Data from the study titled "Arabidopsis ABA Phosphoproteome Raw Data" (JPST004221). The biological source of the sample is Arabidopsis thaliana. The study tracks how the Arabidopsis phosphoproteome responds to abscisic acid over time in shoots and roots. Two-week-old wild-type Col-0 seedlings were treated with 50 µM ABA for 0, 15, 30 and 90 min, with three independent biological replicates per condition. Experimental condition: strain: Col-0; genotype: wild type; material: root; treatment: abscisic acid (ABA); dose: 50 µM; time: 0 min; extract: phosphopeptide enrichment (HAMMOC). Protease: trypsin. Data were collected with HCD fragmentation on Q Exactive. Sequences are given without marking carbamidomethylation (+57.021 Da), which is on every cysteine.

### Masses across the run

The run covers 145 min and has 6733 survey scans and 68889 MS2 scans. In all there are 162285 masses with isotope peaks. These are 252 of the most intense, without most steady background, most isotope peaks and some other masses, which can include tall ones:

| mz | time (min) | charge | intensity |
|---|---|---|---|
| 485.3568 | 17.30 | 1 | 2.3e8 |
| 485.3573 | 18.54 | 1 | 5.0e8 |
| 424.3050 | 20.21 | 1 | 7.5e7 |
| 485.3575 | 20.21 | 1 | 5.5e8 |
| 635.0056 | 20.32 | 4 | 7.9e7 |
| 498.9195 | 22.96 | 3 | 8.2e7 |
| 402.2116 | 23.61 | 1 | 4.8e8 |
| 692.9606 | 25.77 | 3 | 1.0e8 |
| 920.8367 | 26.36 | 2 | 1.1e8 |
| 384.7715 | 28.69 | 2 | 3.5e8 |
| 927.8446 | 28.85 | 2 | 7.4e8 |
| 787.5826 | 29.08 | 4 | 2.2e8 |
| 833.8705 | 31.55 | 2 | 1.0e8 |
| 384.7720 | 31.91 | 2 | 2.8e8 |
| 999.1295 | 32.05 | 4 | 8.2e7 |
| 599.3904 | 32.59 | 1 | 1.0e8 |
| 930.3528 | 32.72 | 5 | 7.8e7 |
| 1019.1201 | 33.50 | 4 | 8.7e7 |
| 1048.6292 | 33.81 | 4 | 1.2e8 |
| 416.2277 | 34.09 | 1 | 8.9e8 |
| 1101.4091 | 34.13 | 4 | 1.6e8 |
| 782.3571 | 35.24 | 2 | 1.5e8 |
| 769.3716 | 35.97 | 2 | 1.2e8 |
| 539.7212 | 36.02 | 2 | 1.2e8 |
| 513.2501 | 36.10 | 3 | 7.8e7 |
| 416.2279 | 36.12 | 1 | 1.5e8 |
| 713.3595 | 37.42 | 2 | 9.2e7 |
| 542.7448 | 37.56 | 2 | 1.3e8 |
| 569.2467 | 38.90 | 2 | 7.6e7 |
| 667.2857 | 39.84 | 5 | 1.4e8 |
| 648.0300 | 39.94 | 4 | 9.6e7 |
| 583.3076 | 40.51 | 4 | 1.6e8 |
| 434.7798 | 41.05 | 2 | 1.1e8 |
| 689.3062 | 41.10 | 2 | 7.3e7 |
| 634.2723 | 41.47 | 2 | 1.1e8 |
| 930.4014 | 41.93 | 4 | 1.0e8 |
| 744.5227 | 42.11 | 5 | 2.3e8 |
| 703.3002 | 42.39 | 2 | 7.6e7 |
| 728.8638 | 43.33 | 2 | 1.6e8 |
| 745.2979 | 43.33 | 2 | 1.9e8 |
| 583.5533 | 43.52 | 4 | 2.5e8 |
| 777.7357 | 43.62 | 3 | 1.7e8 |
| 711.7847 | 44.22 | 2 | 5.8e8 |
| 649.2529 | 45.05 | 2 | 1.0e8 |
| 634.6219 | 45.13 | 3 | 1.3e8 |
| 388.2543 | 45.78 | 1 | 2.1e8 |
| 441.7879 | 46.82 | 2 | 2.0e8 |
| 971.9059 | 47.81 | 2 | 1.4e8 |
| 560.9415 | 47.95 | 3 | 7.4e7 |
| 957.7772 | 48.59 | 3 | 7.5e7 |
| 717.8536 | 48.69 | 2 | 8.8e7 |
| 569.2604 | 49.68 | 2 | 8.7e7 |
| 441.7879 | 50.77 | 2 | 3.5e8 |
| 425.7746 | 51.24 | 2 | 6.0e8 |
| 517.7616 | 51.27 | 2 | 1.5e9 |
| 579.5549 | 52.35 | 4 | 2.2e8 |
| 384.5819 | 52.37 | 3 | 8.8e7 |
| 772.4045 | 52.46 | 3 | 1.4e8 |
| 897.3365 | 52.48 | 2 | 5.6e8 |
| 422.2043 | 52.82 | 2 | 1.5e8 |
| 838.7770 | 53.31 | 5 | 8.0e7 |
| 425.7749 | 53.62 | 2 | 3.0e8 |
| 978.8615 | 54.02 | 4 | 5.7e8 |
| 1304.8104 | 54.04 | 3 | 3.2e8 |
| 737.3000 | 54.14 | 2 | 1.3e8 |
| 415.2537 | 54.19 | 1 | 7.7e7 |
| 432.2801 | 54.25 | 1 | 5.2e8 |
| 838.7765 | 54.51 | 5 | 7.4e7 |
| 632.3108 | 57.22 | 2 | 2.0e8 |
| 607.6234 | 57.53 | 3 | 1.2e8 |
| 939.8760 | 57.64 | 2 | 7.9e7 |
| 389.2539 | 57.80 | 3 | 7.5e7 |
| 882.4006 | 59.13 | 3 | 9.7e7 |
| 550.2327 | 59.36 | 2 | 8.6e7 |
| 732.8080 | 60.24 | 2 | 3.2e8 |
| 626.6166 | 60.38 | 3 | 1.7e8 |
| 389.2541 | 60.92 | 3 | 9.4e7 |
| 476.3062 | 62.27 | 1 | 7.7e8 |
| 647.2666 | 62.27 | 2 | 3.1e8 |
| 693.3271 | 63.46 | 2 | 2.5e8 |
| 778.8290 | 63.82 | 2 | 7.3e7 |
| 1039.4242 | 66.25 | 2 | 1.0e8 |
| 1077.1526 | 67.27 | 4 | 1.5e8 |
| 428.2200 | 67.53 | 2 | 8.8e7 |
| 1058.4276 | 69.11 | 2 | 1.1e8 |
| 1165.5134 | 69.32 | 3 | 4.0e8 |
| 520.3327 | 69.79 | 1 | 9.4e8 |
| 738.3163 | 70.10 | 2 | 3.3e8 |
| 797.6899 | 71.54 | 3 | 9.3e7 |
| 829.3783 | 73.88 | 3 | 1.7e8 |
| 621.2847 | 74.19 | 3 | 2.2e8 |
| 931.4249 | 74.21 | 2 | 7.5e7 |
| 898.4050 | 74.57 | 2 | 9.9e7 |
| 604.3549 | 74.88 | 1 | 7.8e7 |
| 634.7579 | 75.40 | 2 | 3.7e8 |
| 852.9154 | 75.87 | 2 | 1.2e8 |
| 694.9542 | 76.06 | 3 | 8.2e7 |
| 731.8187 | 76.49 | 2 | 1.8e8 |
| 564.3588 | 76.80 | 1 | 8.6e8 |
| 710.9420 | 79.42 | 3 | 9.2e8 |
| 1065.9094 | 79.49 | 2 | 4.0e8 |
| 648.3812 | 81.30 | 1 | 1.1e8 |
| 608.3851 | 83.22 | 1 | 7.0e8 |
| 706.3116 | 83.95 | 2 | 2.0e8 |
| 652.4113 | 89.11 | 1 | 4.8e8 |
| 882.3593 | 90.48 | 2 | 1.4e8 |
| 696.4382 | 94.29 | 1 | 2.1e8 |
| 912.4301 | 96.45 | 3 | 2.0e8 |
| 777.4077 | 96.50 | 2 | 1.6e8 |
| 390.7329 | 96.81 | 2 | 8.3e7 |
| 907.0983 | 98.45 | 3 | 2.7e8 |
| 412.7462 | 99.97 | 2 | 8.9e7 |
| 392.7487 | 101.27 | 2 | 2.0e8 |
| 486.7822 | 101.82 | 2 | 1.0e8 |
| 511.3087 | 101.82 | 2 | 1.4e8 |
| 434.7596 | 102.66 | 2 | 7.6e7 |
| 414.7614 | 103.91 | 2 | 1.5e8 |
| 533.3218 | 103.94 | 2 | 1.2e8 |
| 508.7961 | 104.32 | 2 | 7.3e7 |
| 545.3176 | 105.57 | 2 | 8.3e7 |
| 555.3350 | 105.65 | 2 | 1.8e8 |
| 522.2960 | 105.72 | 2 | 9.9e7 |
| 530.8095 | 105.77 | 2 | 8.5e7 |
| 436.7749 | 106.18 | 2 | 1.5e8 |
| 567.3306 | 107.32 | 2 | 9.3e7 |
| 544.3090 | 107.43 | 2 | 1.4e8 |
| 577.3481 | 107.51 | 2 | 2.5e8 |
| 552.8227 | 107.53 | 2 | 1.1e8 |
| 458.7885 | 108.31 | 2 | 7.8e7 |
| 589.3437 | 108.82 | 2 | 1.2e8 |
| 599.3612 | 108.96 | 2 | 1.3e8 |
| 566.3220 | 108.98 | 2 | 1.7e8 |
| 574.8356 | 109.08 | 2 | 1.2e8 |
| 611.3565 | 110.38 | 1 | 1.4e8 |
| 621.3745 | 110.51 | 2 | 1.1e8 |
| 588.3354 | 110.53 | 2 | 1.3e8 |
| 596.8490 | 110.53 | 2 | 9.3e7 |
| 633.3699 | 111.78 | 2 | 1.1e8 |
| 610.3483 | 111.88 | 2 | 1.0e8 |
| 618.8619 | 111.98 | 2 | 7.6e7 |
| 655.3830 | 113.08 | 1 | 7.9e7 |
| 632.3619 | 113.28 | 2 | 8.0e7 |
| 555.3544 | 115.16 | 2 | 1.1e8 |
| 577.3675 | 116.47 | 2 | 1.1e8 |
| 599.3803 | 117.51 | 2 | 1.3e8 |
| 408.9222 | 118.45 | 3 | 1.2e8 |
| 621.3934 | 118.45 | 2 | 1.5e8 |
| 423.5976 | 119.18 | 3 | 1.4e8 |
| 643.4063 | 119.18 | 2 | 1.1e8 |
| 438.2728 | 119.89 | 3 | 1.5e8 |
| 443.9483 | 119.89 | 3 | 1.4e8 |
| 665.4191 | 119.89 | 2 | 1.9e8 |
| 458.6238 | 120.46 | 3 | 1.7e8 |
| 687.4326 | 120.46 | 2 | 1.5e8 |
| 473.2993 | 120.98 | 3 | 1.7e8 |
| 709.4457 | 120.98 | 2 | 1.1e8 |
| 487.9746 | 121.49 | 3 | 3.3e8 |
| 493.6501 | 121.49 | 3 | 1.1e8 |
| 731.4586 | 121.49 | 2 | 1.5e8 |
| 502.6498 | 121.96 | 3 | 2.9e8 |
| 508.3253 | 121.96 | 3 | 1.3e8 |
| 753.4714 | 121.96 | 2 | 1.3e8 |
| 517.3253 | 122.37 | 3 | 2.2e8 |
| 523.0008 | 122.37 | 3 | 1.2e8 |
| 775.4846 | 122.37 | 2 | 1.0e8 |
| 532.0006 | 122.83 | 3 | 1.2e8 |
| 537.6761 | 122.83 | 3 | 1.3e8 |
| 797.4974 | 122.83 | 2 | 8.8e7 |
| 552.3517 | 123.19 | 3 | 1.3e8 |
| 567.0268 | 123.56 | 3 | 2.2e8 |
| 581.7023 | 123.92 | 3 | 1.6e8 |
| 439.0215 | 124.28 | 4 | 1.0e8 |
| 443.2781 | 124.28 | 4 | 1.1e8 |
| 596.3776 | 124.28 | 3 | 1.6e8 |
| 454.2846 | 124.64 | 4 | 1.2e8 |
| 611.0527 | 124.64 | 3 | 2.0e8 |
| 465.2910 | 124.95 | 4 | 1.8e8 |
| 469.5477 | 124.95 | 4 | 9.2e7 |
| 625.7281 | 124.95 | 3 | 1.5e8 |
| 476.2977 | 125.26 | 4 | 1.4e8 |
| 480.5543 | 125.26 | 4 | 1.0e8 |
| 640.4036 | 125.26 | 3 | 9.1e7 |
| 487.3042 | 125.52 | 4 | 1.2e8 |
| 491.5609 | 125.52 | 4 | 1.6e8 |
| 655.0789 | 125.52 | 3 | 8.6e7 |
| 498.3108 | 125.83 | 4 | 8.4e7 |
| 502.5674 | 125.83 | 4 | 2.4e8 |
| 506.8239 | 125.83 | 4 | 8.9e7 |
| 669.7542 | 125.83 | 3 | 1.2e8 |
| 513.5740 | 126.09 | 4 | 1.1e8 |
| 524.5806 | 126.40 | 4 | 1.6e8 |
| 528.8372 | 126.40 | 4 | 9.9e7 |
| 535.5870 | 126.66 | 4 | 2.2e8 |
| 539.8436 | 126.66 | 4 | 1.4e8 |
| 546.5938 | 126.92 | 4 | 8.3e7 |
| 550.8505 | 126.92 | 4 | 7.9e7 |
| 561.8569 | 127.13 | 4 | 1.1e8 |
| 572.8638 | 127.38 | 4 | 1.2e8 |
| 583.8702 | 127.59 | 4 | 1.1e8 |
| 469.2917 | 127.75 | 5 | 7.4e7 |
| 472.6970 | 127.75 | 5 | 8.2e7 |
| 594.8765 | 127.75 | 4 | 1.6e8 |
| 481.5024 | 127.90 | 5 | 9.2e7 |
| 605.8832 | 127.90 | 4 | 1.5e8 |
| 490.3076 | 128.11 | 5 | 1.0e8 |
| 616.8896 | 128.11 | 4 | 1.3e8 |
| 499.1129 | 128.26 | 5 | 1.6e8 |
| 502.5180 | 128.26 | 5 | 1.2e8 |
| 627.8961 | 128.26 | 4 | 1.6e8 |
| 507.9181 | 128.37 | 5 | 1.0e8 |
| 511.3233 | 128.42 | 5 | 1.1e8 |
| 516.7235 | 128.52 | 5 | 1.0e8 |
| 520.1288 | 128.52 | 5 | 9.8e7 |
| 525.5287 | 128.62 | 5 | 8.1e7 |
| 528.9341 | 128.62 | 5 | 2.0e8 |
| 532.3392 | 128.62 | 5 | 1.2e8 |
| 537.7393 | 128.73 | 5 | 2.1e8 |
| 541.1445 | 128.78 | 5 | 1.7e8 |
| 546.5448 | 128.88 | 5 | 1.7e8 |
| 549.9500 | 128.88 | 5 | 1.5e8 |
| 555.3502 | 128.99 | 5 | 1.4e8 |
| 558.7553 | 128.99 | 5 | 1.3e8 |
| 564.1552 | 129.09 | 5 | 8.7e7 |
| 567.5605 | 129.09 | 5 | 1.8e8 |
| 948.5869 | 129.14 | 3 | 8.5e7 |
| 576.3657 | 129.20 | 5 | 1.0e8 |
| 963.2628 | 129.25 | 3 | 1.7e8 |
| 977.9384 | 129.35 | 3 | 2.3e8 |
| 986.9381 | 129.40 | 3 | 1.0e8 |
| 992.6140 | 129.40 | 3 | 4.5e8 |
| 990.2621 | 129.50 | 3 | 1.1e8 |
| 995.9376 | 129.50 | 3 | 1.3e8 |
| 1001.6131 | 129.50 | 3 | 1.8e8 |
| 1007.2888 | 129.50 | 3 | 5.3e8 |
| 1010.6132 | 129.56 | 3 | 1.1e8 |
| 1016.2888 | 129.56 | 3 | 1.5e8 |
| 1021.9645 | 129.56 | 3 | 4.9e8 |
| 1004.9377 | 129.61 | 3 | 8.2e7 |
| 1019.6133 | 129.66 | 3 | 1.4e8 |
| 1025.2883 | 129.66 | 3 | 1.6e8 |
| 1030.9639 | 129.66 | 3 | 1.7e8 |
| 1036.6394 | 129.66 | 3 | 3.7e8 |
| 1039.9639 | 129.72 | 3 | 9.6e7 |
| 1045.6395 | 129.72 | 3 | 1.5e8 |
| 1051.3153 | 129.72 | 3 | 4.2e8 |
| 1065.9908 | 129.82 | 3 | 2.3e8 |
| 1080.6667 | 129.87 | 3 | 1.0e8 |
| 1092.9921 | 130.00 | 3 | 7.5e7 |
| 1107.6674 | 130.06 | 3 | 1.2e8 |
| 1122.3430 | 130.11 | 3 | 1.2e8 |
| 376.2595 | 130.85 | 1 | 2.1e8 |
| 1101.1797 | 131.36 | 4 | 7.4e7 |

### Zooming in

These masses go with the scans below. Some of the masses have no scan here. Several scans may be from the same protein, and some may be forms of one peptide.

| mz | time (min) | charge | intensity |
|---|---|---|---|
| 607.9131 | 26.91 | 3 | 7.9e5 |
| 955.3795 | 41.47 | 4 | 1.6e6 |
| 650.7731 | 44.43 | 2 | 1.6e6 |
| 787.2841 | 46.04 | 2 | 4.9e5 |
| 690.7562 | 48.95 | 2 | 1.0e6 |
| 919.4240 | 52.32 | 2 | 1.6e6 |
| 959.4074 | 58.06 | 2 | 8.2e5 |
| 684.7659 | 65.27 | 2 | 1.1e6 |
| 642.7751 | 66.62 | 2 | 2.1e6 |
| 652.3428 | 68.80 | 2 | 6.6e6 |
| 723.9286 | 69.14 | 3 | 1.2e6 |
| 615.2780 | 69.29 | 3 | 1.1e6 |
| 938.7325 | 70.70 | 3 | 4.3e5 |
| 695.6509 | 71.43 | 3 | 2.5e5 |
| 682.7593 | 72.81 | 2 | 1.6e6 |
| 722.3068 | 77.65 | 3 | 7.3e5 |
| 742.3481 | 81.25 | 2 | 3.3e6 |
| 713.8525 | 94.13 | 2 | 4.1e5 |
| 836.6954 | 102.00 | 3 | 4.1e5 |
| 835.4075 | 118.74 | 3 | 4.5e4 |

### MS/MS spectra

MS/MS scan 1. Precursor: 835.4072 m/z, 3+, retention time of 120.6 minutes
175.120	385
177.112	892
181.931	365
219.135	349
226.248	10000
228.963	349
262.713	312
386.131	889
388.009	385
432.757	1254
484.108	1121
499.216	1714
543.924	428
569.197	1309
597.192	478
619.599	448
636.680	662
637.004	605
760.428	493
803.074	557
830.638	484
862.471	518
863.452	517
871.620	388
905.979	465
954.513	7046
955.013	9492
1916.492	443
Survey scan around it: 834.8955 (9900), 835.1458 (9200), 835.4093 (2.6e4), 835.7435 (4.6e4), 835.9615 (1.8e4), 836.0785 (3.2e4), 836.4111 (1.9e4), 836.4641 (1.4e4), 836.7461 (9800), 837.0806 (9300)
Labelled peaks: 175.120 [y1] | 386.131 [b4-H3PO4] | 432.757 [y7^2] | 484.108 [b4] | 499.216 [b5-H3PO4] | 569.197 [a5] | 597.192 [b5] | 760.428 [y13^2] | 862.471 [y15^2] | 905.979 [y16^2] | 954.513 [y17^2] | 955.013 [y17^2 M+1]
Peptide: S[+79.9663]NSDIPSGFNSMPLIPPRPLER (tentative); else SNS[+79.9663]DIPSGFNSMPLIPPRPLER (speculative)
Protein: bZIP transcription factor 29 (BZIP29, Q8H1F0)

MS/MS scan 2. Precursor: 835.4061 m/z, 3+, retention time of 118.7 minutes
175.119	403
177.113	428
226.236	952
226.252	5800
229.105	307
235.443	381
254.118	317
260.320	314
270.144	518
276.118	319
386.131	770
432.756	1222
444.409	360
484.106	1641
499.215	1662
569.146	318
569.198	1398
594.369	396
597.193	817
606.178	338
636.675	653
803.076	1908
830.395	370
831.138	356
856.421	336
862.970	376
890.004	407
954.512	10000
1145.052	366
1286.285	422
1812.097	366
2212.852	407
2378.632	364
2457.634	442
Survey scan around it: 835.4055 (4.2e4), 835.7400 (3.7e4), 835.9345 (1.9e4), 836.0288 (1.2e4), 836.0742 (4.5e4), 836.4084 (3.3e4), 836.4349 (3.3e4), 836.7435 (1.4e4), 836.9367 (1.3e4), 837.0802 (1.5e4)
Labelled peaks: 175.119 [y1] | 386.131 [b4-H3PO4] | 432.756 [y7^2] | 484.106 [b4] | 499.215 [b5-H3PO4] | 569.198 [a5] | 594.369 [y10^2] | 597.193 [b5] | 954.512 [y17^2]
Peptide: S[+79.9663]NSDIPSGFNSMPLIPPRPLER (tentative); else SNS[+79.9663]DIPSGFNSMPLIPPRPLER (speculative)
Protein: bZIP transcription factor 29 (BZIP29, Q8H1F0), if the peptide is right

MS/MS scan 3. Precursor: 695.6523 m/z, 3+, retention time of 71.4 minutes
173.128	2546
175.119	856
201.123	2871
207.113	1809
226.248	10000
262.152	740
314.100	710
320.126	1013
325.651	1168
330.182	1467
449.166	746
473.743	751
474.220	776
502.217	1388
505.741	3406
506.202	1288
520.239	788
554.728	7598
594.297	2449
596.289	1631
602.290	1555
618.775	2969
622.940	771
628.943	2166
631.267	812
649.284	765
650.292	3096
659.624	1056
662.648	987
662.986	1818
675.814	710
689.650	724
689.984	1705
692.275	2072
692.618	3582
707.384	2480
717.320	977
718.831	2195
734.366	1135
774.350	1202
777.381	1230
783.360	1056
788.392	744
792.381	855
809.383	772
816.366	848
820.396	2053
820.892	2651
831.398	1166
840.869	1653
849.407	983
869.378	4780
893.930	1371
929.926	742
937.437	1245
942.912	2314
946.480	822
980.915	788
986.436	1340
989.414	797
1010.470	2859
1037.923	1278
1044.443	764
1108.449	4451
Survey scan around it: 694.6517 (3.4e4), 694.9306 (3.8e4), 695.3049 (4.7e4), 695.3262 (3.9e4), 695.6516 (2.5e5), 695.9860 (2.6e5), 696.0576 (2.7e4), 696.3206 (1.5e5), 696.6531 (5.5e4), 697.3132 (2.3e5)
Labelled peaks: 173.128 [a2] | 175.119 [y1] | 201.123 [b2] | 262.152 [y2] | 320.126 [FGD internal] | 325.651 [y6^2] | 330.182 [b3-H2O] | 449.166 [y8-NH3^2] | 505.741 [y10-H3PO4^2] | 506.202 [y9^2] | 520.239 [b5] | 554.728 [y10^2] | 618.775 [y11^2] | 628.943 [y17^3] | 631.267 [b6-H2O] | 649.284 [b6] | 650.292 [y6] | 662.986 [precursor-H3PO4^3] | 689.650 [precursor-H2O^3] | 689.984 [precursor-H2O^3 M+1] | 718.831 [y13^2] | 734.366 [y14-H3PO4^2] | 774.350 [y14-H2O^2] | 783.360 [y14^2] | 816.366 [y8-H3PO4] | 820.396 [y16-H3PO4^2] | 820.892 [y16-H3PO4^2 M+1] | 831.398 [b8-H2O] | 840.869 [y15^2] | 849.407 [b8] | 869.378 [y16^2] | 893.930 [y17-H3PO4^2] | 937.437 [y18-H3PO4^2] | 942.912 [y17^2] | 986.436 [y18^2] | 1010.470 [y10-H3PO4] | 1108.449 [y10]
Peptide: LSFGDESLKPPPS[+79.9663]PGSM[+15.9949]SR (firm)
Protein: bZIP transcription factor 29 (BZIP29, Q8H1F0)

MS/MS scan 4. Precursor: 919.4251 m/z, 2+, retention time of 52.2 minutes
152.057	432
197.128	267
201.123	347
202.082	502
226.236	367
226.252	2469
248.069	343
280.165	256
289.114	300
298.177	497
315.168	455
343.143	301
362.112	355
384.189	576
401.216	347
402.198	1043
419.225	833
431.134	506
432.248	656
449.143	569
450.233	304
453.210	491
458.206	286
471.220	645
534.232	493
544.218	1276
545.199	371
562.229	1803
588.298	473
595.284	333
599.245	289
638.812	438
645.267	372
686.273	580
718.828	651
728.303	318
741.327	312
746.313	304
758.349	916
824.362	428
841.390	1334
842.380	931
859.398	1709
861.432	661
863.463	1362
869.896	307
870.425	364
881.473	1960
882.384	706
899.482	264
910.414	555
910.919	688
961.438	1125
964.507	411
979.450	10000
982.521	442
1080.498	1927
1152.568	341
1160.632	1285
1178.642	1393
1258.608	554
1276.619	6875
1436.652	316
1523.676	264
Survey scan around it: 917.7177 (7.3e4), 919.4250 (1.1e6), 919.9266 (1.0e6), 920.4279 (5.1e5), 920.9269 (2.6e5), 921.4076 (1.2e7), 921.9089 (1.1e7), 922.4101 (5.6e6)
Labelled peaks: 197.128 [PV internal] | 201.123 [b2] | 202.082 [SN internal] | 248.069 [SC internal] | 280.165 [PVT-H2O internal] | 289.114 [SNS internal] | 298.177 [PVT internal] | 315.168 [b3] | 362.112 [NSC internal] | 384.189 [b4-H2O] | 402.198 [b4] | 432.248 [y4] | 449.143 [SNSC internal] | 458.206 [CPVT internal] | 534.232 [a5] | 544.218 [b5-H2O] | 545.199 [b5-NH3] | 562.229 [b5] | 588.298 [y6-H3PO4] | 599.245 [y5] | 638.812 [y12^2] | 645.267 [PPVSS[+79.9663]P internal] | 686.273 [y6] | 718.828 [y13^2] | 741.327 [b7-NH3] | 758.349 [b7] | 841.390 [b8-H2O] | 842.380 [b8-NH3] | 859.398 [b8] | 881.473 [y9-H3PO4] | 910.414 [precursor-H2O^2] | 910.919 [precursor-NH3^2] | 961.438 [y9-H2O] | 979.450 [y9] | 982.521 [y10-H3PO4] | 1080.498 [y10] | 1152.568 [b11] | 1178.642 [y12-H3PO4] | 1258.608 [y12-H2O] | 1276.619 [y12] | 1436.652 [y13] | 1523.676 [y14]
Peptide: ISNSCPVTPPVSS[+79.9663]PTSK (good)
Protein: Protein BRASSINAZOLE-RESISTANT 1 (BZR1, Q8S307)

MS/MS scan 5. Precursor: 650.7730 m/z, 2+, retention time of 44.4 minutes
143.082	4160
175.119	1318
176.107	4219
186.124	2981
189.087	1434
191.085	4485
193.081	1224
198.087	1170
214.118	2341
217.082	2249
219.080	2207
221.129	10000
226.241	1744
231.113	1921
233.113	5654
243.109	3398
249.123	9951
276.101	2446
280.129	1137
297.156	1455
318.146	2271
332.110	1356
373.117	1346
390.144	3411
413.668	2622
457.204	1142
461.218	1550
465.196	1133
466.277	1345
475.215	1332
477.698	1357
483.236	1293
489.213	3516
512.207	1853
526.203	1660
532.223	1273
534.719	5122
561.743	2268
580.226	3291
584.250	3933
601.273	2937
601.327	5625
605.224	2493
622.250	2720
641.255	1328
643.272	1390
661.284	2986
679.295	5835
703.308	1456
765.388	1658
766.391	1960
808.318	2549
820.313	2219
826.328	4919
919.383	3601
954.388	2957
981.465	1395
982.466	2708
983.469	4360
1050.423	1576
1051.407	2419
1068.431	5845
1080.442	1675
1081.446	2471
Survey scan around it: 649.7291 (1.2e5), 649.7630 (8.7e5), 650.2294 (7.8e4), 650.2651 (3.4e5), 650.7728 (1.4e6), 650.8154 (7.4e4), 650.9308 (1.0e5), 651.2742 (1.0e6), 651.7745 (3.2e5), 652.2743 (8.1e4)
Labelled peaks: 186.124 [NV-CO internal] | 189.087 [TS internal] | 214.118 [NV internal] | 217.082 [SE internal] | 221.129 [a2] | 231.113 [b2-H2O] | 233.113 [y2] | 243.109 [QN internal] | 249.123 [b2] | 276.101 [M[+15.9949]Q internal] | 318.146 [b3-H2O] | 332.110 [SED internal] | 390.144 [M[+15.9949]QN internal] | 457.204 [y4-H2O] | 465.196 [b4] | 475.215 [y4] | 489.213 [VM[+15.9949]QN internal] | 580.226 [b5] | 605.224 [y5-NH3] | 622.250 [y5] | 661.284 [b6-H2O] | 679.295 [b6] | 703.308 [y6-H2O] | 808.318 [b7-H2O] | 826.328 [b7] | 954.388 [b8] | 1050.423 [b9-H2O] | 1051.407 [b9-NH3] | 1068.431 [b9]
Peptide: FTSEDVM[+15.9949]QNVD (firm)
Protein: Large ribosomal subunit protein uL24z (RPL26A, P51414)

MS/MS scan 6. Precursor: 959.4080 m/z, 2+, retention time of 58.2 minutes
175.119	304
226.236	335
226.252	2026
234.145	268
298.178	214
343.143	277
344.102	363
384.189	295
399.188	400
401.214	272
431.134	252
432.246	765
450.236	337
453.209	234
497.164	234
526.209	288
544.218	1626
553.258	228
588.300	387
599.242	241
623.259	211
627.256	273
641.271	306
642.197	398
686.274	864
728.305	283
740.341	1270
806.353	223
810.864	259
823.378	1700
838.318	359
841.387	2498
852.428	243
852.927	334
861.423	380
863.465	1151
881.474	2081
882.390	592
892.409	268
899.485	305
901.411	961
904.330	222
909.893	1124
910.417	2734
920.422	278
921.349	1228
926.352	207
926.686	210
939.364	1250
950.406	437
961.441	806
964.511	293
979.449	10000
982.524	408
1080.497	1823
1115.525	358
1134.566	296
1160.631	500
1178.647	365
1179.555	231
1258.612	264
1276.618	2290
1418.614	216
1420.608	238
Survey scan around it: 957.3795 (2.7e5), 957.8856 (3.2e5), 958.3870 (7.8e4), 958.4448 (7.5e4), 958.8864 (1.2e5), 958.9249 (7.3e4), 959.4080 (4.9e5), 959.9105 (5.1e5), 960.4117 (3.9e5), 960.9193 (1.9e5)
Labelled peaks: 234.145 [y2] | 298.178 [PVT internal] | 384.189 [b4-H3PO4] | 432.246 [y4] | 544.218 [b5-H3PO4] | 588.300 [y6-H3PO4] | 599.242 [y5] | 641.271 [b6-H3PO4] | 642.197 [b5] | 686.274 [y6] | 740.341 [b7-H3PO4] | 810.864 [y15-NH3^2] | 838.318 [b7] | 841.387 [b8-H3PO4] | 881.474 [y9-H3PO4] | 882.390 [y8] | 910.417 [precursor-H3PO4^2] | 921.349 [b8-H2O] | 939.364 [b8] | 950.406 [precursor-H2O^2] | 961.441 [y9-H2O] | 979.449 [y9] | 982.524 [y10-H3PO4] | 1080.497 [y10] | 1134.566 [b11-H3PO4] | 1178.647 [y12-H3PO4] | 1179.555 [y11] | 1258.612 [y12-H2O] | 1276.618 [y12]
Peptide: IS[+79.9663]NSCPVTPPVSS[+79.9663]PTSK (tentative); else ISNS[+79.9663]CPVTPPVSS[+79.9663]PTSK (tentative)
Protein: Protein BRASSINAZOLE-RESISTANT 1 (BZR1, Q8S307)

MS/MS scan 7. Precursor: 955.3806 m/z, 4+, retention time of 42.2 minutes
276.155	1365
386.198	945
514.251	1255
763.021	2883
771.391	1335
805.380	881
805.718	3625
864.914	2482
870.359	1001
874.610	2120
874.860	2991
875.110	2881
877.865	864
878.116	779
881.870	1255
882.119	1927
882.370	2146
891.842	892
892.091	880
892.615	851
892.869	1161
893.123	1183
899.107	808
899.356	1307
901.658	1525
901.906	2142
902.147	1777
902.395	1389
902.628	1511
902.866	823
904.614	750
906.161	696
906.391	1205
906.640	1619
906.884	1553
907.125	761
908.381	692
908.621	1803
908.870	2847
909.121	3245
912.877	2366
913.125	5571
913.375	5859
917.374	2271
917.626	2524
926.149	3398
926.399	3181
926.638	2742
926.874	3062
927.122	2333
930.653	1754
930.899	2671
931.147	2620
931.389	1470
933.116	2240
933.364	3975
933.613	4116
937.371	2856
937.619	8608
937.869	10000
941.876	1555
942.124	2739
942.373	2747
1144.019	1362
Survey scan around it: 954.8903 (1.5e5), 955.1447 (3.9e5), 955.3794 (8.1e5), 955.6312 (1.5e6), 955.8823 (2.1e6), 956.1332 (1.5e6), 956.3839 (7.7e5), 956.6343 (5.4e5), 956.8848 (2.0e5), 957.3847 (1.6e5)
Labelled peaks: no ion series assigned
Peptide: unidentified

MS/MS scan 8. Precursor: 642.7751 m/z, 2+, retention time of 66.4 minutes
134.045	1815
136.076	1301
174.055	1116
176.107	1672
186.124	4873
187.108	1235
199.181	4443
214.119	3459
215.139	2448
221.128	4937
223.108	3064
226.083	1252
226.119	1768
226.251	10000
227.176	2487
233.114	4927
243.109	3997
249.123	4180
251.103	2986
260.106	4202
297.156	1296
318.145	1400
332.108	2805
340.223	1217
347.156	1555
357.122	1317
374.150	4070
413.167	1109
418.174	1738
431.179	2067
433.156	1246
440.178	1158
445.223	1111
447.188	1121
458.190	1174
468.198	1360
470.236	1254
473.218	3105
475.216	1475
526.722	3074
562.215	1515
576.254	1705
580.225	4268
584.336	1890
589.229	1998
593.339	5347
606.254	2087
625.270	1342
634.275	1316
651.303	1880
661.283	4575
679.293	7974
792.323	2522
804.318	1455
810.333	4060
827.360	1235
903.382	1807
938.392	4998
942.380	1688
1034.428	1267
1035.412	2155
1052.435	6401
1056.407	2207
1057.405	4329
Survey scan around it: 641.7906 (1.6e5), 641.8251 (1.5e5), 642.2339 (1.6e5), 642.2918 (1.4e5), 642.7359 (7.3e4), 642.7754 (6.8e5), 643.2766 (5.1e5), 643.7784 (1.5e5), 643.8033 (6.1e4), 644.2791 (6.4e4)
Relative to scan 5, the neutral mass is about 16.00 Da lighter. The peaks in common include that scan's b2, b5, b6, y2 and y4. Shifted by that mass: scan 5's b7 to 810.333, b8 to 938.392, b9 to 1052.435, y5 to 606.254.
Labelled peaks: 134.045 [y1] | 221.128 [a2] | 233.114 [y2] | 249.123 [b2] | 318.145 [b3-H2O] | 332.108 [SED internal] | 347.156 [y3] | 374.150 [MQN internal] | 431.179 [SEDV internal] | 433.156 [TSED internal] | 447.188 [b4-H2O] | 458.190 [y4-NH3] | 473.218 [VMQN internal] | 475.216 [y4] | 562.215 [b5-H2O] | 580.225 [b5] | 589.229 [y5-NH3] | 606.254 [y5] | 651.303 [a6] | 661.283 [b6-H2O] | 679.293 [b6] | 792.323 [b7-H2O] | 810.333 [b7] | 938.392 [b8] | 1034.428 [b9-H2O] | 1035.412 [b9-NH3] | 1052.435 [b9]
Peptide: FTSEDVMQNVD (firm)
Protein: Large ribosomal subunit protein uL24z (RPL26A, P51414)

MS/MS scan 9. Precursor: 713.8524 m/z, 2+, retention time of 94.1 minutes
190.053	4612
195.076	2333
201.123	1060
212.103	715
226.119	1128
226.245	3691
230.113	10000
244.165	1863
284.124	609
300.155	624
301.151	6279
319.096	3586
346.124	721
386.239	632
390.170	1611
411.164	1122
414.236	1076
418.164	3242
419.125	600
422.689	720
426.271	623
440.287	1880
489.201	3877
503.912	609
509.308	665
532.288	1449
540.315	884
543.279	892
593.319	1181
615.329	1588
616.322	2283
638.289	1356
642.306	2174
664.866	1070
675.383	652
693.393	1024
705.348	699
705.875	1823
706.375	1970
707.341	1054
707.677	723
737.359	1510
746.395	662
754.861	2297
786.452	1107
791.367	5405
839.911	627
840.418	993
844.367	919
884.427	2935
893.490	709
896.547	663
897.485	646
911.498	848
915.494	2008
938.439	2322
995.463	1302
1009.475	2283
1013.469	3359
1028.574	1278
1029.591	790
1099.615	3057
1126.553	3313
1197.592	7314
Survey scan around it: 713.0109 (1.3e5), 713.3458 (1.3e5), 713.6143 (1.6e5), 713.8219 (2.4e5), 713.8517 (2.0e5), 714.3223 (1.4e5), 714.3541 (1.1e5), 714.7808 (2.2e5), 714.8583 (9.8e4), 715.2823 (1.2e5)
Labelled peaks: 212.103 [b2-H2O] | 230.113 [b2] | 244.165 [y2] | 284.124 [b3-NH3] | 301.151 [b3] | 386.239 [a4] | 411.164 [y3] | 414.236 [b4] | 426.271 [y4-H3PO4] | 540.315 [y5-H3PO4] | 543.279 [b5] | 638.289 [y5] | 664.866 [precursor-H3PO4^2] | 737.359 [y6] | 786.452 [y7-H3PO4] | 884.427 [y7] | 915.494 [y8-H3PO4] | 995.463 [y8-H2O] | 1013.469 [y8] | 1028.574 [y9-H3PO4] | 1099.615 [y10-H3PO4] | 1126.553 [y9] | 1197.592 [y10]
Peptide: TQALEFVNLS[+79.9663]PK (firm)
Protein: IQ domain-containing protein IQM3 (IQM3, Q9LFA4)

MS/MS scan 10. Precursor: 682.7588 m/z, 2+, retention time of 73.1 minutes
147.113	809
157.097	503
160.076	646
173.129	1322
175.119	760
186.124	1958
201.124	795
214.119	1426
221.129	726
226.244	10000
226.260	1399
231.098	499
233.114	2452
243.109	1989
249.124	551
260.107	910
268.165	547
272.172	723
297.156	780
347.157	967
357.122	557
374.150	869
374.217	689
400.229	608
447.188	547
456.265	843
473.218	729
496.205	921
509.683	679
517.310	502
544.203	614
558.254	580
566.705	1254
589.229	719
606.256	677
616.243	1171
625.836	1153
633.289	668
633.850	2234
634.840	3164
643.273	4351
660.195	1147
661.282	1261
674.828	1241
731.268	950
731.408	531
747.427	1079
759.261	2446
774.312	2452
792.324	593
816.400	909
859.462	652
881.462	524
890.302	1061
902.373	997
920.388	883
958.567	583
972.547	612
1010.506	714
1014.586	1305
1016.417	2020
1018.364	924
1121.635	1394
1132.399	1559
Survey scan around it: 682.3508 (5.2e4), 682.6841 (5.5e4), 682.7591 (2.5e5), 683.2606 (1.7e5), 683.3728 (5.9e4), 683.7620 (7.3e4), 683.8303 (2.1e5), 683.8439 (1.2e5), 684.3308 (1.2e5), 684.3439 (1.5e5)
Compared with scan 8, the neutral mass is about 79.97 Da heavier. Recurring here: scan 8's b2, y2, y3 and y5. Moved by the same mass: that scan's b5 to 660.195, b6 to 759.261, b7 to 890.302, b8 to 1018.364, b9 to 1132.399.
Labelled peaks: 221.129 [a2] | 233.114 [y2] | 249.124 [b2] | 347.157 [y3] | 374.150 [MQN internal] | 447.188 [b4-H3PO4] | 473.218 [VMQN internal] | 589.229 [y5-NH3] | 606.256 [y5] | 660.195 [b5] | 661.282 [b6-H3PO4] | 731.268 [a6] | 759.261 [b6] | 792.324 [b7-H3PO4] | 890.302 [b7] | 920.388 [b8-H3PO4] | 1018.364 [b8] | 1132.399 [b9]
Peptide: FTS[+79.9663]EDVMQNVD (firm)
Protein: Large ribosomal subunit protein uL24z (RPL26A, P51414)

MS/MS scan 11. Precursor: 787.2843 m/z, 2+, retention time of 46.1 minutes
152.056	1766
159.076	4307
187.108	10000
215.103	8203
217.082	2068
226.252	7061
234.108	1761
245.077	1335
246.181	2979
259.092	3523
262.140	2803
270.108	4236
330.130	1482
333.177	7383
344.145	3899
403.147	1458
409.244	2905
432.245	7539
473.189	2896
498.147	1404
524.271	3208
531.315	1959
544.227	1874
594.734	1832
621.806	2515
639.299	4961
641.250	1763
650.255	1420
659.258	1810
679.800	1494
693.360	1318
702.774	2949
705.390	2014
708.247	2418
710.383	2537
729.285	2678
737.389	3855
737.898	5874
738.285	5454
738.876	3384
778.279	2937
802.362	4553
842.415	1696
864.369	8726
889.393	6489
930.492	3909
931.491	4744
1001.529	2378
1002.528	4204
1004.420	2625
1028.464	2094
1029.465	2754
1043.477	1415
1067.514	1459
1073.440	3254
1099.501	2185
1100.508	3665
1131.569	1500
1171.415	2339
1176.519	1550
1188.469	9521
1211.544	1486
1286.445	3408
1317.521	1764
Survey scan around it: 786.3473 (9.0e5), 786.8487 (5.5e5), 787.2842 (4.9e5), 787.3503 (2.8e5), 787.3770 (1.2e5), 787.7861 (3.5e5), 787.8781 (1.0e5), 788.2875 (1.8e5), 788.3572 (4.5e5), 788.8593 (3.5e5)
Labelled peaks: 159.076 [b2] | 246.181 [y2] | 270.108 [b3-H2O] | 403.147 [b4] | 409.244 [y3] | 524.271 [y4] | 594.734 [y10-H3PO4^2] | 639.299 [y5] | 659.258 [y11-H3PO4^2] | 702.774 [y12-H3PO4^2] | 708.247 [y11^2] | 778.279 [precursor-H2O^2] | 802.362 [y6] | 889.393 [y7] | 1004.420 [y8] | 1073.440 [y9-H3PO4] | 1171.415 [y9] | 1188.469 [y10-H3PO4] | 1286.445 [y10] | 1317.521 [y11-H3PO4]
Peptide: ASEDS[+79.9663]DSYDDYVK (firm)
Protein: IQ domain-containing protein IQM3 (IQM3, Q9LFA4)

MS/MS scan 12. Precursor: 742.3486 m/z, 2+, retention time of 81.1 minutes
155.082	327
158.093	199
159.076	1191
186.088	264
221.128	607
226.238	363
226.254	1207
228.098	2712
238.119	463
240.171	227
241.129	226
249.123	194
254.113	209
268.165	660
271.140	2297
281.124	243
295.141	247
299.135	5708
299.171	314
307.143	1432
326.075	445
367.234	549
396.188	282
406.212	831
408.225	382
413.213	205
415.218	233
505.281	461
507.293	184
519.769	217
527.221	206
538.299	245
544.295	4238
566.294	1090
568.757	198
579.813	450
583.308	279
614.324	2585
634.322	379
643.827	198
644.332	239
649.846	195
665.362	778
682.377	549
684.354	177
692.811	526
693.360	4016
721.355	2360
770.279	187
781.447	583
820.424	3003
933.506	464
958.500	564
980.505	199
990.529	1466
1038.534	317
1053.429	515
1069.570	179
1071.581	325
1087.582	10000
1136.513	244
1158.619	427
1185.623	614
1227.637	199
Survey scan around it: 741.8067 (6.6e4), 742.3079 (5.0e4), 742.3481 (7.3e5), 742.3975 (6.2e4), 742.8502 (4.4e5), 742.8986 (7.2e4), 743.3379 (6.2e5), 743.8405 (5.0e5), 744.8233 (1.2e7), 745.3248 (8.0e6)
Labelled peaks: 155.082 [PG internal] | 159.076 [b2] | 228.098 [b3-H3PO4] | 268.165 [PGI internal] | 299.135 [b4-H3PO4] | 307.143 [y2] | 326.075 [b3] | 367.234 [PGIV internal] | 396.188 [b5-H3PO4] | 406.212 [y3] | 415.218 [VSEV internal] | 505.281 [y4] | 544.295 [y10^2] | 566.294 [b7-H3PO4] | 579.813 [y11^2] | 583.308 [PGIVSE internal] | 614.324 [y12-H3PO4^2] | 634.322 [y5] | 649.846 [y13-H3PO4^2] | 665.362 [b8-H3PO4] | 693.360 [precursor-H3PO4^2] | 721.355 [y6] | 820.424 [y7] | 933.506 [y8] | 980.505 [b11-H3PO4] | 990.529 [y9] | 1069.570 [y10-H2O] | 1087.582 [y10] | 1158.619 [y11] | 1227.637 [y12-H3PO4]
Peptide: SAS[+79.9663]APGIVSEVVCK (firm)
Protein: U-box domain-containing protein 2 (PUB2, Q5XEZ8)

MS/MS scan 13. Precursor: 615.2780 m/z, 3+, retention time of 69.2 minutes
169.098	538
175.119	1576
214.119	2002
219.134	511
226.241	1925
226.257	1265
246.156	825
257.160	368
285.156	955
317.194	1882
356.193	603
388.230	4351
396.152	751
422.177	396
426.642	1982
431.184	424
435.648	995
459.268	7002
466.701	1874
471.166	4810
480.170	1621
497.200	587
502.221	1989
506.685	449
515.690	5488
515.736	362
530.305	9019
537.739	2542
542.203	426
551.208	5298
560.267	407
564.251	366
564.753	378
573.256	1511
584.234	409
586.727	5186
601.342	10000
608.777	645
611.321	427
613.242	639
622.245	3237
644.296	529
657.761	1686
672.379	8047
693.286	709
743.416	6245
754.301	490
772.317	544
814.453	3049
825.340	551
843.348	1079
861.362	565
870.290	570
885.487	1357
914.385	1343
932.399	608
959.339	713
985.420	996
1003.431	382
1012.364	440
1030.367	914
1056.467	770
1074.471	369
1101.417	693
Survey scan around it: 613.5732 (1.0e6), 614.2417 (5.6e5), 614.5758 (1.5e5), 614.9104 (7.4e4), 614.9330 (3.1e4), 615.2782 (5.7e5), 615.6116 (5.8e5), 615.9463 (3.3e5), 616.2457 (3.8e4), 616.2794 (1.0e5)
Labelled peaks: 175.119 [y1] | 214.119 [AAA internal] | 246.156 [y2] | 285.156 [AAAA internal] | 317.194 [y3] | 388.230 [y4] | 459.268 [y5] | 530.305 [y6] | 601.342 [y7] | 672.379 [y8] | 743.416 [y9] | 814.453 [y10] | 861.362 [b10-H3PO4] | 870.290 [b9-H2O] | 885.487 [y11] | 932.399 [b11-H3PO4] | 959.339 [b10] | 1003.431 [b12-H3PO4] | 1012.364 [b11-H2O] | 1030.367 [b11] | 1074.471 [b13-H3PO4] | 1101.417 [b12]
Peptide: T[+79.9663]SDGATSTSAAAAAAAAAAAR (tentative); else TS[+79.9663]DGATSTSAAAAAAAAAAAR (speculative); else TSDGATS[+79.9663]TSAAAAAAAAAAAR (speculative); else TSDGAT[+79.9663]STSAAAAAAAAAAAR (speculative)
Protein: Protein BRASSINAZOLE-RESISTANT 1 (BZR1, Q8S307)

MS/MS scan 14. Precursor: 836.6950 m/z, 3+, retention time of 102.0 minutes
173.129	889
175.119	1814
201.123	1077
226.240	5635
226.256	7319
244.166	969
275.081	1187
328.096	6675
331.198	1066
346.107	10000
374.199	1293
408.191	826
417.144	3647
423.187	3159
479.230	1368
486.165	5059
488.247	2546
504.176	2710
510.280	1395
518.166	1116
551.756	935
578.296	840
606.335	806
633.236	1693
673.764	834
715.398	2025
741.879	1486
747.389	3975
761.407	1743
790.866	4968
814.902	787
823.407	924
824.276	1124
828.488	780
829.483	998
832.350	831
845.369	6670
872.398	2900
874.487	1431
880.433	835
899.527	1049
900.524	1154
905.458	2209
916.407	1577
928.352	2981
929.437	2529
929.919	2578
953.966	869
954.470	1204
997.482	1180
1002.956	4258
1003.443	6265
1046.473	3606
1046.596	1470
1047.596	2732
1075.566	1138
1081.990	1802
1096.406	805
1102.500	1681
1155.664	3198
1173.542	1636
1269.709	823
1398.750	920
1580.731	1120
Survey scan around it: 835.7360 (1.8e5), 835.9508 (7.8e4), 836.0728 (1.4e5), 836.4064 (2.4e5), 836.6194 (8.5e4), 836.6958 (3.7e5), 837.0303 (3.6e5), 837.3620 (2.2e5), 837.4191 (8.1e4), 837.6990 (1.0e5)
Labelled peaks: 175.119 [y1] | 328.096 [b3-H2O] | 346.107 [b3] | 374.199 [y7-H3PO4^2] | 408.191 [YPF internal] | 417.144 [b4] | 423.187 [y7^2] | 479.230 [PFYA internal] | 486.165 [b5-H2O] | 504.176 [b5] | 510.280 [y4] | 551.756 [y10^2] | 578.296 [PFYAV internal] | 633.236 [b6-H2O] | 741.879 [y14-H3PO4^2] | 747.389 [y7-H3PO4] | 790.866 [y14^2] | 823.407 [y15-H3PO4^2] | 845.369 [y7] | 872.398 [y15^2] | 880.433 [y16-H3PO4^2] | 905.458 [y9-H3PO4] | 916.407 [y8] | 928.352 [b8] | 953.966 [y17-H3PO4^2] | 954.470 [y17-H3PO4^2 M+1] | 997.482 [y18-H3PO4^2] | 1002.956 [y17^2] | 1003.443 [y9] | 1046.473 [y18^2] | 1075.566 [y11-H3PO4] | 1081.990 [y19^2] | 1102.500 [y10] | 1173.542 [y11] | 1580.731 [y14]
Peptide: [-17.0265]-QSM[+15.9949]ASFNYPFYAVSAPAS[+79.9663]PTHR (firm)
Protein: Protein BRASSINAZOLE-RESISTANT 1 (BZR1, Q8S307)

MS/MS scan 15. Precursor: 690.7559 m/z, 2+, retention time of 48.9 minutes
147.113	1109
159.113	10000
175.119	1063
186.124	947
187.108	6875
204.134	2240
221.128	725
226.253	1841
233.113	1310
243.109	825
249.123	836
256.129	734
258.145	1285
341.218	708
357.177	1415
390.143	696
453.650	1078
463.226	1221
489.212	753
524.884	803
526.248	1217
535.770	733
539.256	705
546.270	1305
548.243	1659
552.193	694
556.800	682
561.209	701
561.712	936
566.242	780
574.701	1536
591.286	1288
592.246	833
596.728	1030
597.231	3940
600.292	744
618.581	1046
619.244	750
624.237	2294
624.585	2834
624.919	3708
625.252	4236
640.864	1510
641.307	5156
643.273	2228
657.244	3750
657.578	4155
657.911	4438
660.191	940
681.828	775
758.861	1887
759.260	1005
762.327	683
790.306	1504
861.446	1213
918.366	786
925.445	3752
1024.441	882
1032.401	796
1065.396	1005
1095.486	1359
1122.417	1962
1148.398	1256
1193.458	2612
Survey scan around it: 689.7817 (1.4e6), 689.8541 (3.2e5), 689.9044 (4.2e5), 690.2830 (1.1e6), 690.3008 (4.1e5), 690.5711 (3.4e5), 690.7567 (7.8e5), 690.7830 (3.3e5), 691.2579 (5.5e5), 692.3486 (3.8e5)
Against scan 10, the neutral mass is about 15.99 Da heavier. The peaks in common include scan 10's b2, b5, b6 and y2. Shifted by that mass: that scan's b9 to 1148.398.
Labelled peaks: 221.128 [a2] | 233.113 [y2] | 249.123 [b2] | 660.191 [b5] | 759.260 [b6] | 1148.398 [b9]
Peptide: FTS[+79.9663]EDVM[+15.9949]QNVD (good)
Protein: Large ribosomal subunit protein uL24z (RPL26A, P51414)

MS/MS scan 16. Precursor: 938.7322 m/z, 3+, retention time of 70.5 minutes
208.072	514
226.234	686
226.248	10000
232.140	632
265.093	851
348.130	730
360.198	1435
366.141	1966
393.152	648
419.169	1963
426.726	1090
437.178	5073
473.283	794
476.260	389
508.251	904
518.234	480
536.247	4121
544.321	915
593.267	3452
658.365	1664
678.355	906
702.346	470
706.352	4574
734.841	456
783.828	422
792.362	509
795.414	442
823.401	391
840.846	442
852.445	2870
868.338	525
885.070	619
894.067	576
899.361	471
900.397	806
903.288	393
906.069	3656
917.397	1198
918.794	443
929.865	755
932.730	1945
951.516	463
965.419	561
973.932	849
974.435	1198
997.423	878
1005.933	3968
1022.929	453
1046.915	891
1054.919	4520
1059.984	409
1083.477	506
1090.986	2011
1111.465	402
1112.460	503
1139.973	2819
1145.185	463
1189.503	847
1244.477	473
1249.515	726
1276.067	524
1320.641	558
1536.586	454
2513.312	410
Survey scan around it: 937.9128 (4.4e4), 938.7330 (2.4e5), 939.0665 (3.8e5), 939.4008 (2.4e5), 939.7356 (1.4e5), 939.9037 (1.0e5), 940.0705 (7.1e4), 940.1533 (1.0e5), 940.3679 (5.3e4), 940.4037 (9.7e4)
Labelled peaks: no ion series assigned
Peptide: not identified

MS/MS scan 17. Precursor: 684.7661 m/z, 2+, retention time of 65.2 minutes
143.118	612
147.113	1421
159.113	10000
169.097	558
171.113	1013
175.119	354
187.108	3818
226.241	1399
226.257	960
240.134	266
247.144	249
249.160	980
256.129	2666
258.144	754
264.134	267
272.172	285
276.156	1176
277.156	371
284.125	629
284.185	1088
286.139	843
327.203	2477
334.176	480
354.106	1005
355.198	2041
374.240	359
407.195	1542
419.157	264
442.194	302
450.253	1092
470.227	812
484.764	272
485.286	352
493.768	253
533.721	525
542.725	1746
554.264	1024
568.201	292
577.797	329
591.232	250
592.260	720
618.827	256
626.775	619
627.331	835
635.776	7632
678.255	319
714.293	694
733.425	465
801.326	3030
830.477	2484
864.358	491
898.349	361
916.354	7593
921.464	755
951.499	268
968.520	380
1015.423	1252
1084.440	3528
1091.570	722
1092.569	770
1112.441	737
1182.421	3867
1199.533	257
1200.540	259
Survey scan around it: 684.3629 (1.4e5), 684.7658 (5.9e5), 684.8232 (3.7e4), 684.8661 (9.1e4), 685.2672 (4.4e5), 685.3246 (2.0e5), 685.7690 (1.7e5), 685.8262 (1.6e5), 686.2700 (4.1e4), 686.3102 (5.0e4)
Labelled peaks: 147.113 [y1] | 159.113 [a2] | 169.097 [b2-H2O] | 187.108 [b2] | 256.129 [b3-H3PO4] | 258.144 [y2-H2O] | 276.156 [y2] | 354.106 [b3] | 355.198 [b4-H3PO4] | 407.195 [y3] | 470.227 [b5-H3PO4] | 542.725 [y9-H3PO4^2] | 554.264 [y4] | 568.201 [b5] | 592.260 [y10-H3PO4^2] | 635.776 [precursor-H3PO4^2] | 714.293 [y5] | 801.326 [y6] | 864.358 [b8-H3PO4] | 898.349 [y7-H2O] | 916.354 [y7] | 1015.423 [y8] | 1084.440 [y9-H3PO4] | 1182.421 [y9]
Peptide: SVS[+79.9663]VDSCFMEK (firm)
Protein: bZIP transcription factor 29 (BZIP29, Q8H1F0)

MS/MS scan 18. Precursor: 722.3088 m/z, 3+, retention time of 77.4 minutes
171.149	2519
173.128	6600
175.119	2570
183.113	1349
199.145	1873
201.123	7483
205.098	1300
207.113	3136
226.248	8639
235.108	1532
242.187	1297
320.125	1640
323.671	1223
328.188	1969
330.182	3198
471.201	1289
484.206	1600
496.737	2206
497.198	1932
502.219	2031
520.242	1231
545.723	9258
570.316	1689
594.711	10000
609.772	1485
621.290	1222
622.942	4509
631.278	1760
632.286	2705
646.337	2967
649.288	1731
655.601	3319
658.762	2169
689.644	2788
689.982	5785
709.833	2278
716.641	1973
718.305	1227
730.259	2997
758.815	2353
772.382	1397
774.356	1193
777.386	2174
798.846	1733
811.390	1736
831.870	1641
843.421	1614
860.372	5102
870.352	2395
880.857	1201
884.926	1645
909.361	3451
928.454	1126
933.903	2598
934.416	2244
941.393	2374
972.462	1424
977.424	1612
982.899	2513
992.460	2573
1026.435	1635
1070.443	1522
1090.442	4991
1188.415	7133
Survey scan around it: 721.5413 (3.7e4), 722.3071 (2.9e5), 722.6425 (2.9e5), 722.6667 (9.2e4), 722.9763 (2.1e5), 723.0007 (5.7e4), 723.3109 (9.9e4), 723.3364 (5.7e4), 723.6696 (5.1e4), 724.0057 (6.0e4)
Relative to scan 3, the neutral mass is about 79.97 Da heavier. Recurring here: that scan's b2, b5, b6 and y1. Shifted by that mass, divided by the ion's charge: that scan's y6 to 730.259, y10 to 1188.415, y10^2 to 594.711, y11^2 to 658.762, y13^2 to 758.815.
Labelled peaks: 173.128 [a2] | 175.119 [y1] | 183.113 [b2-H2O] | 201.123 [b2] | 205.098 [y3^2] | 207.113 [SF-CO internal] | 235.108 [SF internal] | 242.187 [LK internal] | 320.125 [FGD internal] | 330.182 [b3-H2O] | 497.198 [y9-H3PO4^2] | 520.242 [b5] | 545.723 [y10-H3PO4^2] | 594.711 [y10^2] | 609.772 [y11-H3PO4^2] | 621.290 [a6] | 631.278 [b6-H2O] | 632.286 [y6-H3PO4] | 649.288 [b6] | 655.601 [y17^3] | 658.762 [y11^2] | 689.644 [precursor-H3PO4^3] | 689.982 [precursor-H3PO4^3 M+1] | 709.833 [y13-H3PO4^2] | 718.305 [b7-H2O] | 730.259 [y6] | 758.815 [y13^2] | 774.356 [y14-H3PO4^2] | 831.870 [y15-H3PO4^2] | 860.372 [y16-H3PO4^2] | 870.352 [b16-NH3^2] | 880.857 [y15^2] | 909.361 [y16^2] | 933.903 [y17-H3PO4^2] | 977.424 [y18-H3PO4^2] | 982.899 [y17^2] | 1090.442 [y10-H3PO4] | 1188.415 [y10]
Peptide: LSFGDESLKPPPS[+79.9663]PGS[+79.9663]M[+15.9949]SR (tentative); else LSFGDESLKPPPS[+79.9663]PGSM[+15.9949]S[+79.9663]R (speculative)
Protein: bZIP transcription factor 29 (BZIP29, Q8H1F0)

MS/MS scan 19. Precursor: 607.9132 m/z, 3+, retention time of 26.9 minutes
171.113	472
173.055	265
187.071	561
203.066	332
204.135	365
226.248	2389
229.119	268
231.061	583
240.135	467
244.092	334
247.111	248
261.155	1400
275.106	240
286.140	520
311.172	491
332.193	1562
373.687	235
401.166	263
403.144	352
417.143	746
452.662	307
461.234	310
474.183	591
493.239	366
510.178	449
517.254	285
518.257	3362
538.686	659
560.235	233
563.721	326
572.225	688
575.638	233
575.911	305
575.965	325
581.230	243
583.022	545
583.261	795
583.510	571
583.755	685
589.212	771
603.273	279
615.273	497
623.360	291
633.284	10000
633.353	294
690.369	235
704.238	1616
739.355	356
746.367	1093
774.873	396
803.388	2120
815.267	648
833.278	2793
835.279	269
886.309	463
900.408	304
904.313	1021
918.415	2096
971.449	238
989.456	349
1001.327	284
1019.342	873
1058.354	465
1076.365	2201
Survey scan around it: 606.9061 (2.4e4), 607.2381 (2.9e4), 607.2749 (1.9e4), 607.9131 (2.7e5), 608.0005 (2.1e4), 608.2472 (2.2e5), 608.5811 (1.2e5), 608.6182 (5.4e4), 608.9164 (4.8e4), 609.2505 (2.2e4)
Labelled peaks: no ion series assigned
Peptide: unassigned

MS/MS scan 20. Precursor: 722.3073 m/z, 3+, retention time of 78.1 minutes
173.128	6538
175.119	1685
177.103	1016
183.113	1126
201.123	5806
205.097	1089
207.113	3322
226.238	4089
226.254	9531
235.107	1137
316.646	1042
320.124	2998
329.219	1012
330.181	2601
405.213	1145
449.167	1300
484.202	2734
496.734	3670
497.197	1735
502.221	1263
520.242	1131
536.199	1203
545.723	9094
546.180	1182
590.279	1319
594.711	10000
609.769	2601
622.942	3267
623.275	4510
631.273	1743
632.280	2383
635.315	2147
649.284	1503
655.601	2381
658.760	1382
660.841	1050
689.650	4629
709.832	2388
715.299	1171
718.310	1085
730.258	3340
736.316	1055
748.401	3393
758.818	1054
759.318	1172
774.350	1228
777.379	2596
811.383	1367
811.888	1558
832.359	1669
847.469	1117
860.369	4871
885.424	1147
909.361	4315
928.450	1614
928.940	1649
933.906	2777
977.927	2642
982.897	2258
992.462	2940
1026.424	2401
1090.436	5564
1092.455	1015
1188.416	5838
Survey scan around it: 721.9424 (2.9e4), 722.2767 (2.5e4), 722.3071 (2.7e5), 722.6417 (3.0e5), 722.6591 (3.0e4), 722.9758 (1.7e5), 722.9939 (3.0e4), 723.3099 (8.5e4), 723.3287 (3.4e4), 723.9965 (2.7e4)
Against scan 3, the neutral mass is about 79.97 Da heavier. Recurring here: that scan's b2, b5, b6 and y1. Shifted by that mass, divided by the ion's charge: that scan's y6 to 730.258, y9^2 to 546.180, y10 to 1188.416, y10^2 to 594.711, y11^2 to 658.760.
Labelled peaks: 173.128 [a2] | 175.119 [y1] | 183.113 [b2-H2O] | 201.123 [b2] | 205.097 [y3^2] | 207.113 [SF-CO internal] | 235.107 [SF internal] | 316.646 [y6-H3PO4^2] | 320.124 [FGD internal] | 329.219 [SLK internal] | 330.181 [b3-H2O] | 405.213 [b4] | 449.167 [FGDE internal] | 497.197 [y9-H3PO4^2] | 520.242 [b5] | 545.723 [y10-H3PO4^2] | 546.180 [y9^2] | 594.711 [y10^2] | 609.769 [y11-H3PO4^2] | 631.273 [b6-H2O] | 632.280 [y6-H3PO4] | 649.284 [b6] | 655.601 [y17^3] | 658.760 [y11^2] | 689.650 [precursor-H3PO4^3] | 709.832 [y13-H3PO4^2] | 715.299 [y12^2] | 718.310 [b7-H2O] | 730.258 [y6] | 736.316 [b7] | 758.818 [y13^2] | 759.318 [y13^2 M+1] | 774.350 [y14-H3PO4^2] | 860.369 [y16-H3PO4^2] | 909.361 [y16^2] | 933.906 [y17-H3PO4^2] | 982.897 [y17^2] | 1026.424 [y18^2] | 1090.436 [y10-H3PO4] | 1188.416 [y10]
Peptide: LSFGDESLKPPPS[+79.9663]PGS[+79.9663]M[+15.9949]SR (fair); else LSFGDESLKPPPS[+79.9663]PGSM[+15.9949]S[+79.9663]R (speculative)
Protein: bZIP transcription factor 29 (BZIP29, Q8H1F0)

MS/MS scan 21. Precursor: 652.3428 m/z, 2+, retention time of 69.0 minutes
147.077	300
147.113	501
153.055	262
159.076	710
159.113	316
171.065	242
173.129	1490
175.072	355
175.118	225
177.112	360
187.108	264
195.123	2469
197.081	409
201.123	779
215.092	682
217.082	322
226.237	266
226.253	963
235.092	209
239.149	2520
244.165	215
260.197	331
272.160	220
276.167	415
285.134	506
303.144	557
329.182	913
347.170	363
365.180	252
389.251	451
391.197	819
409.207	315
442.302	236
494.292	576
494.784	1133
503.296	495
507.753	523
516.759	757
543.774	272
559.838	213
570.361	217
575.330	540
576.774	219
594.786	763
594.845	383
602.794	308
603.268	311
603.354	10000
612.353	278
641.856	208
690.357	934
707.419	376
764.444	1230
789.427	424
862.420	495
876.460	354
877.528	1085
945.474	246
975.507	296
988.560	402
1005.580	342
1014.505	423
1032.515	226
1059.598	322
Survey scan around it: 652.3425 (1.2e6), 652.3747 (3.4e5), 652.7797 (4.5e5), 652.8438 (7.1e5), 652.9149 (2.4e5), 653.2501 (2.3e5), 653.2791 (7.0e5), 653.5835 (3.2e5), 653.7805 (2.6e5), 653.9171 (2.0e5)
Labelled peaks: 147.113 [y1] | 173.129 [a2] | 201.123 [b2] | 260.197 [y2] | 329.182 [b3] | 442.302 [y4-H3PO4] | 503.296 [y9-H3PO4^2] | 543.774 [y9-NH3^2] | 559.838 [y10-H3PO4^2] | 570.361 [y5-H3PO4] | 603.354 [precursor-H3PO4^2] | 707.419 [y6-H3PO4] | 764.444 [y7-H3PO4] | 862.420 [y7] | 877.528 [y8-H3PO4] | 975.507 [y8] | 1005.580 [y9-H3PO4] | 1059.598 [b10-H3PO4]
Peptide: SLQLGHQLS[+79.9663]LK (firm)
Protein: IQ domain-containing protein IQM3 (IQM3, Q9LFA4)

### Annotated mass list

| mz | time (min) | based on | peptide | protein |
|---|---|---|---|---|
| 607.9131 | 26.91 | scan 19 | unassigned | - |
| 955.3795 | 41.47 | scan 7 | unassigned | - |
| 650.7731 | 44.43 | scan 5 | FTSEDVM[+15.9949]QNVD | RPL26A |
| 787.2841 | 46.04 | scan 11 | ASEDS[+79.9663]DSYDDYVK | IQM3 |
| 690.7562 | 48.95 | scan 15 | FTS[+79.9663]EDVM[+15.9949]QNVD | RPL26A |
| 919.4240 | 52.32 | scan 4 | ISNSCPVTPPVSS[+79.9663]PTSK | BZR1 |
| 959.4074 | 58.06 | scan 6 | IS[+79.9663]NSCPVTPPVSS[+79.9663]PTSK (site uncertain) | BZR1 |
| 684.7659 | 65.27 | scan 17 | SVS[+79.9663]VDSCFMEK | BZIP29 |
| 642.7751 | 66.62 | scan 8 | FTSEDVMQNVD | RPL26A |
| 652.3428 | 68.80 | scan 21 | SLQLGHQLS[+79.9663]LK | IQM3 |
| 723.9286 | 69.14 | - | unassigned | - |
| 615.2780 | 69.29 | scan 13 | T[+79.9663]SDGATSTSAAAAAAAAAAAR (site uncertain) | BZR1 |
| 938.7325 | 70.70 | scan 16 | unassigned | - |
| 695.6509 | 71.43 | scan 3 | LSFGDESLKPPPS[+79.9663]PGSM[+15.9949]SR | BZIP29 |
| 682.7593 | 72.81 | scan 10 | FTS[+79.9663]EDVMQNVD | RPL26A |
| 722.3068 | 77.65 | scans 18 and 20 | LSFGDESLKPPPS[+79.9663]PGS[+79.9663]M[+15.9949]SR (site uncertain) | BZIP29 |
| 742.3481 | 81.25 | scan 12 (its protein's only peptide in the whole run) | SAS[+79.9663]APGIVSEVVCK | PUB2 (rests on one peptide) |
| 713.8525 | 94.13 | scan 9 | TQALEFVNLS[+79.9663]PK | IQM3 |
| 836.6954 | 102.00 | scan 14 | [-17.0265]-QSM[+15.9949]ASFNYPFYAVSAPAS[+79.9663]PTHR | BZR1 |
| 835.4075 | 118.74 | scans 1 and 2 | S[+79.9663]NSDIPSGFNSMPLIPPRPLER (site uncertain) | BZIP29 |

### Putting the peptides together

- Scans 1, 3, 17, 18 and 20: 3 peptides of bZIP transcription factor 29 (BZIP29, Q8H1F0). These scans cover residues 172-193 and 319-348 of its 547 residues. Scan 2 may belong here too.
- Scans 4, 6, 13 and 14: 3 peptides of Protein BRASSINAZOLE-RESISTANT 1 (BZR1, Q8S307). These scans cover residues 2-22, 170-186 and 207-228 of its 336 residues.
- Scans 9, 11 and 21: 3 peptides of IQ domain-containing protein IQM3 (IQM3, Q9LFA4). These scans cover residues 314-326, 400-410 and 431-442 of its 456 residues.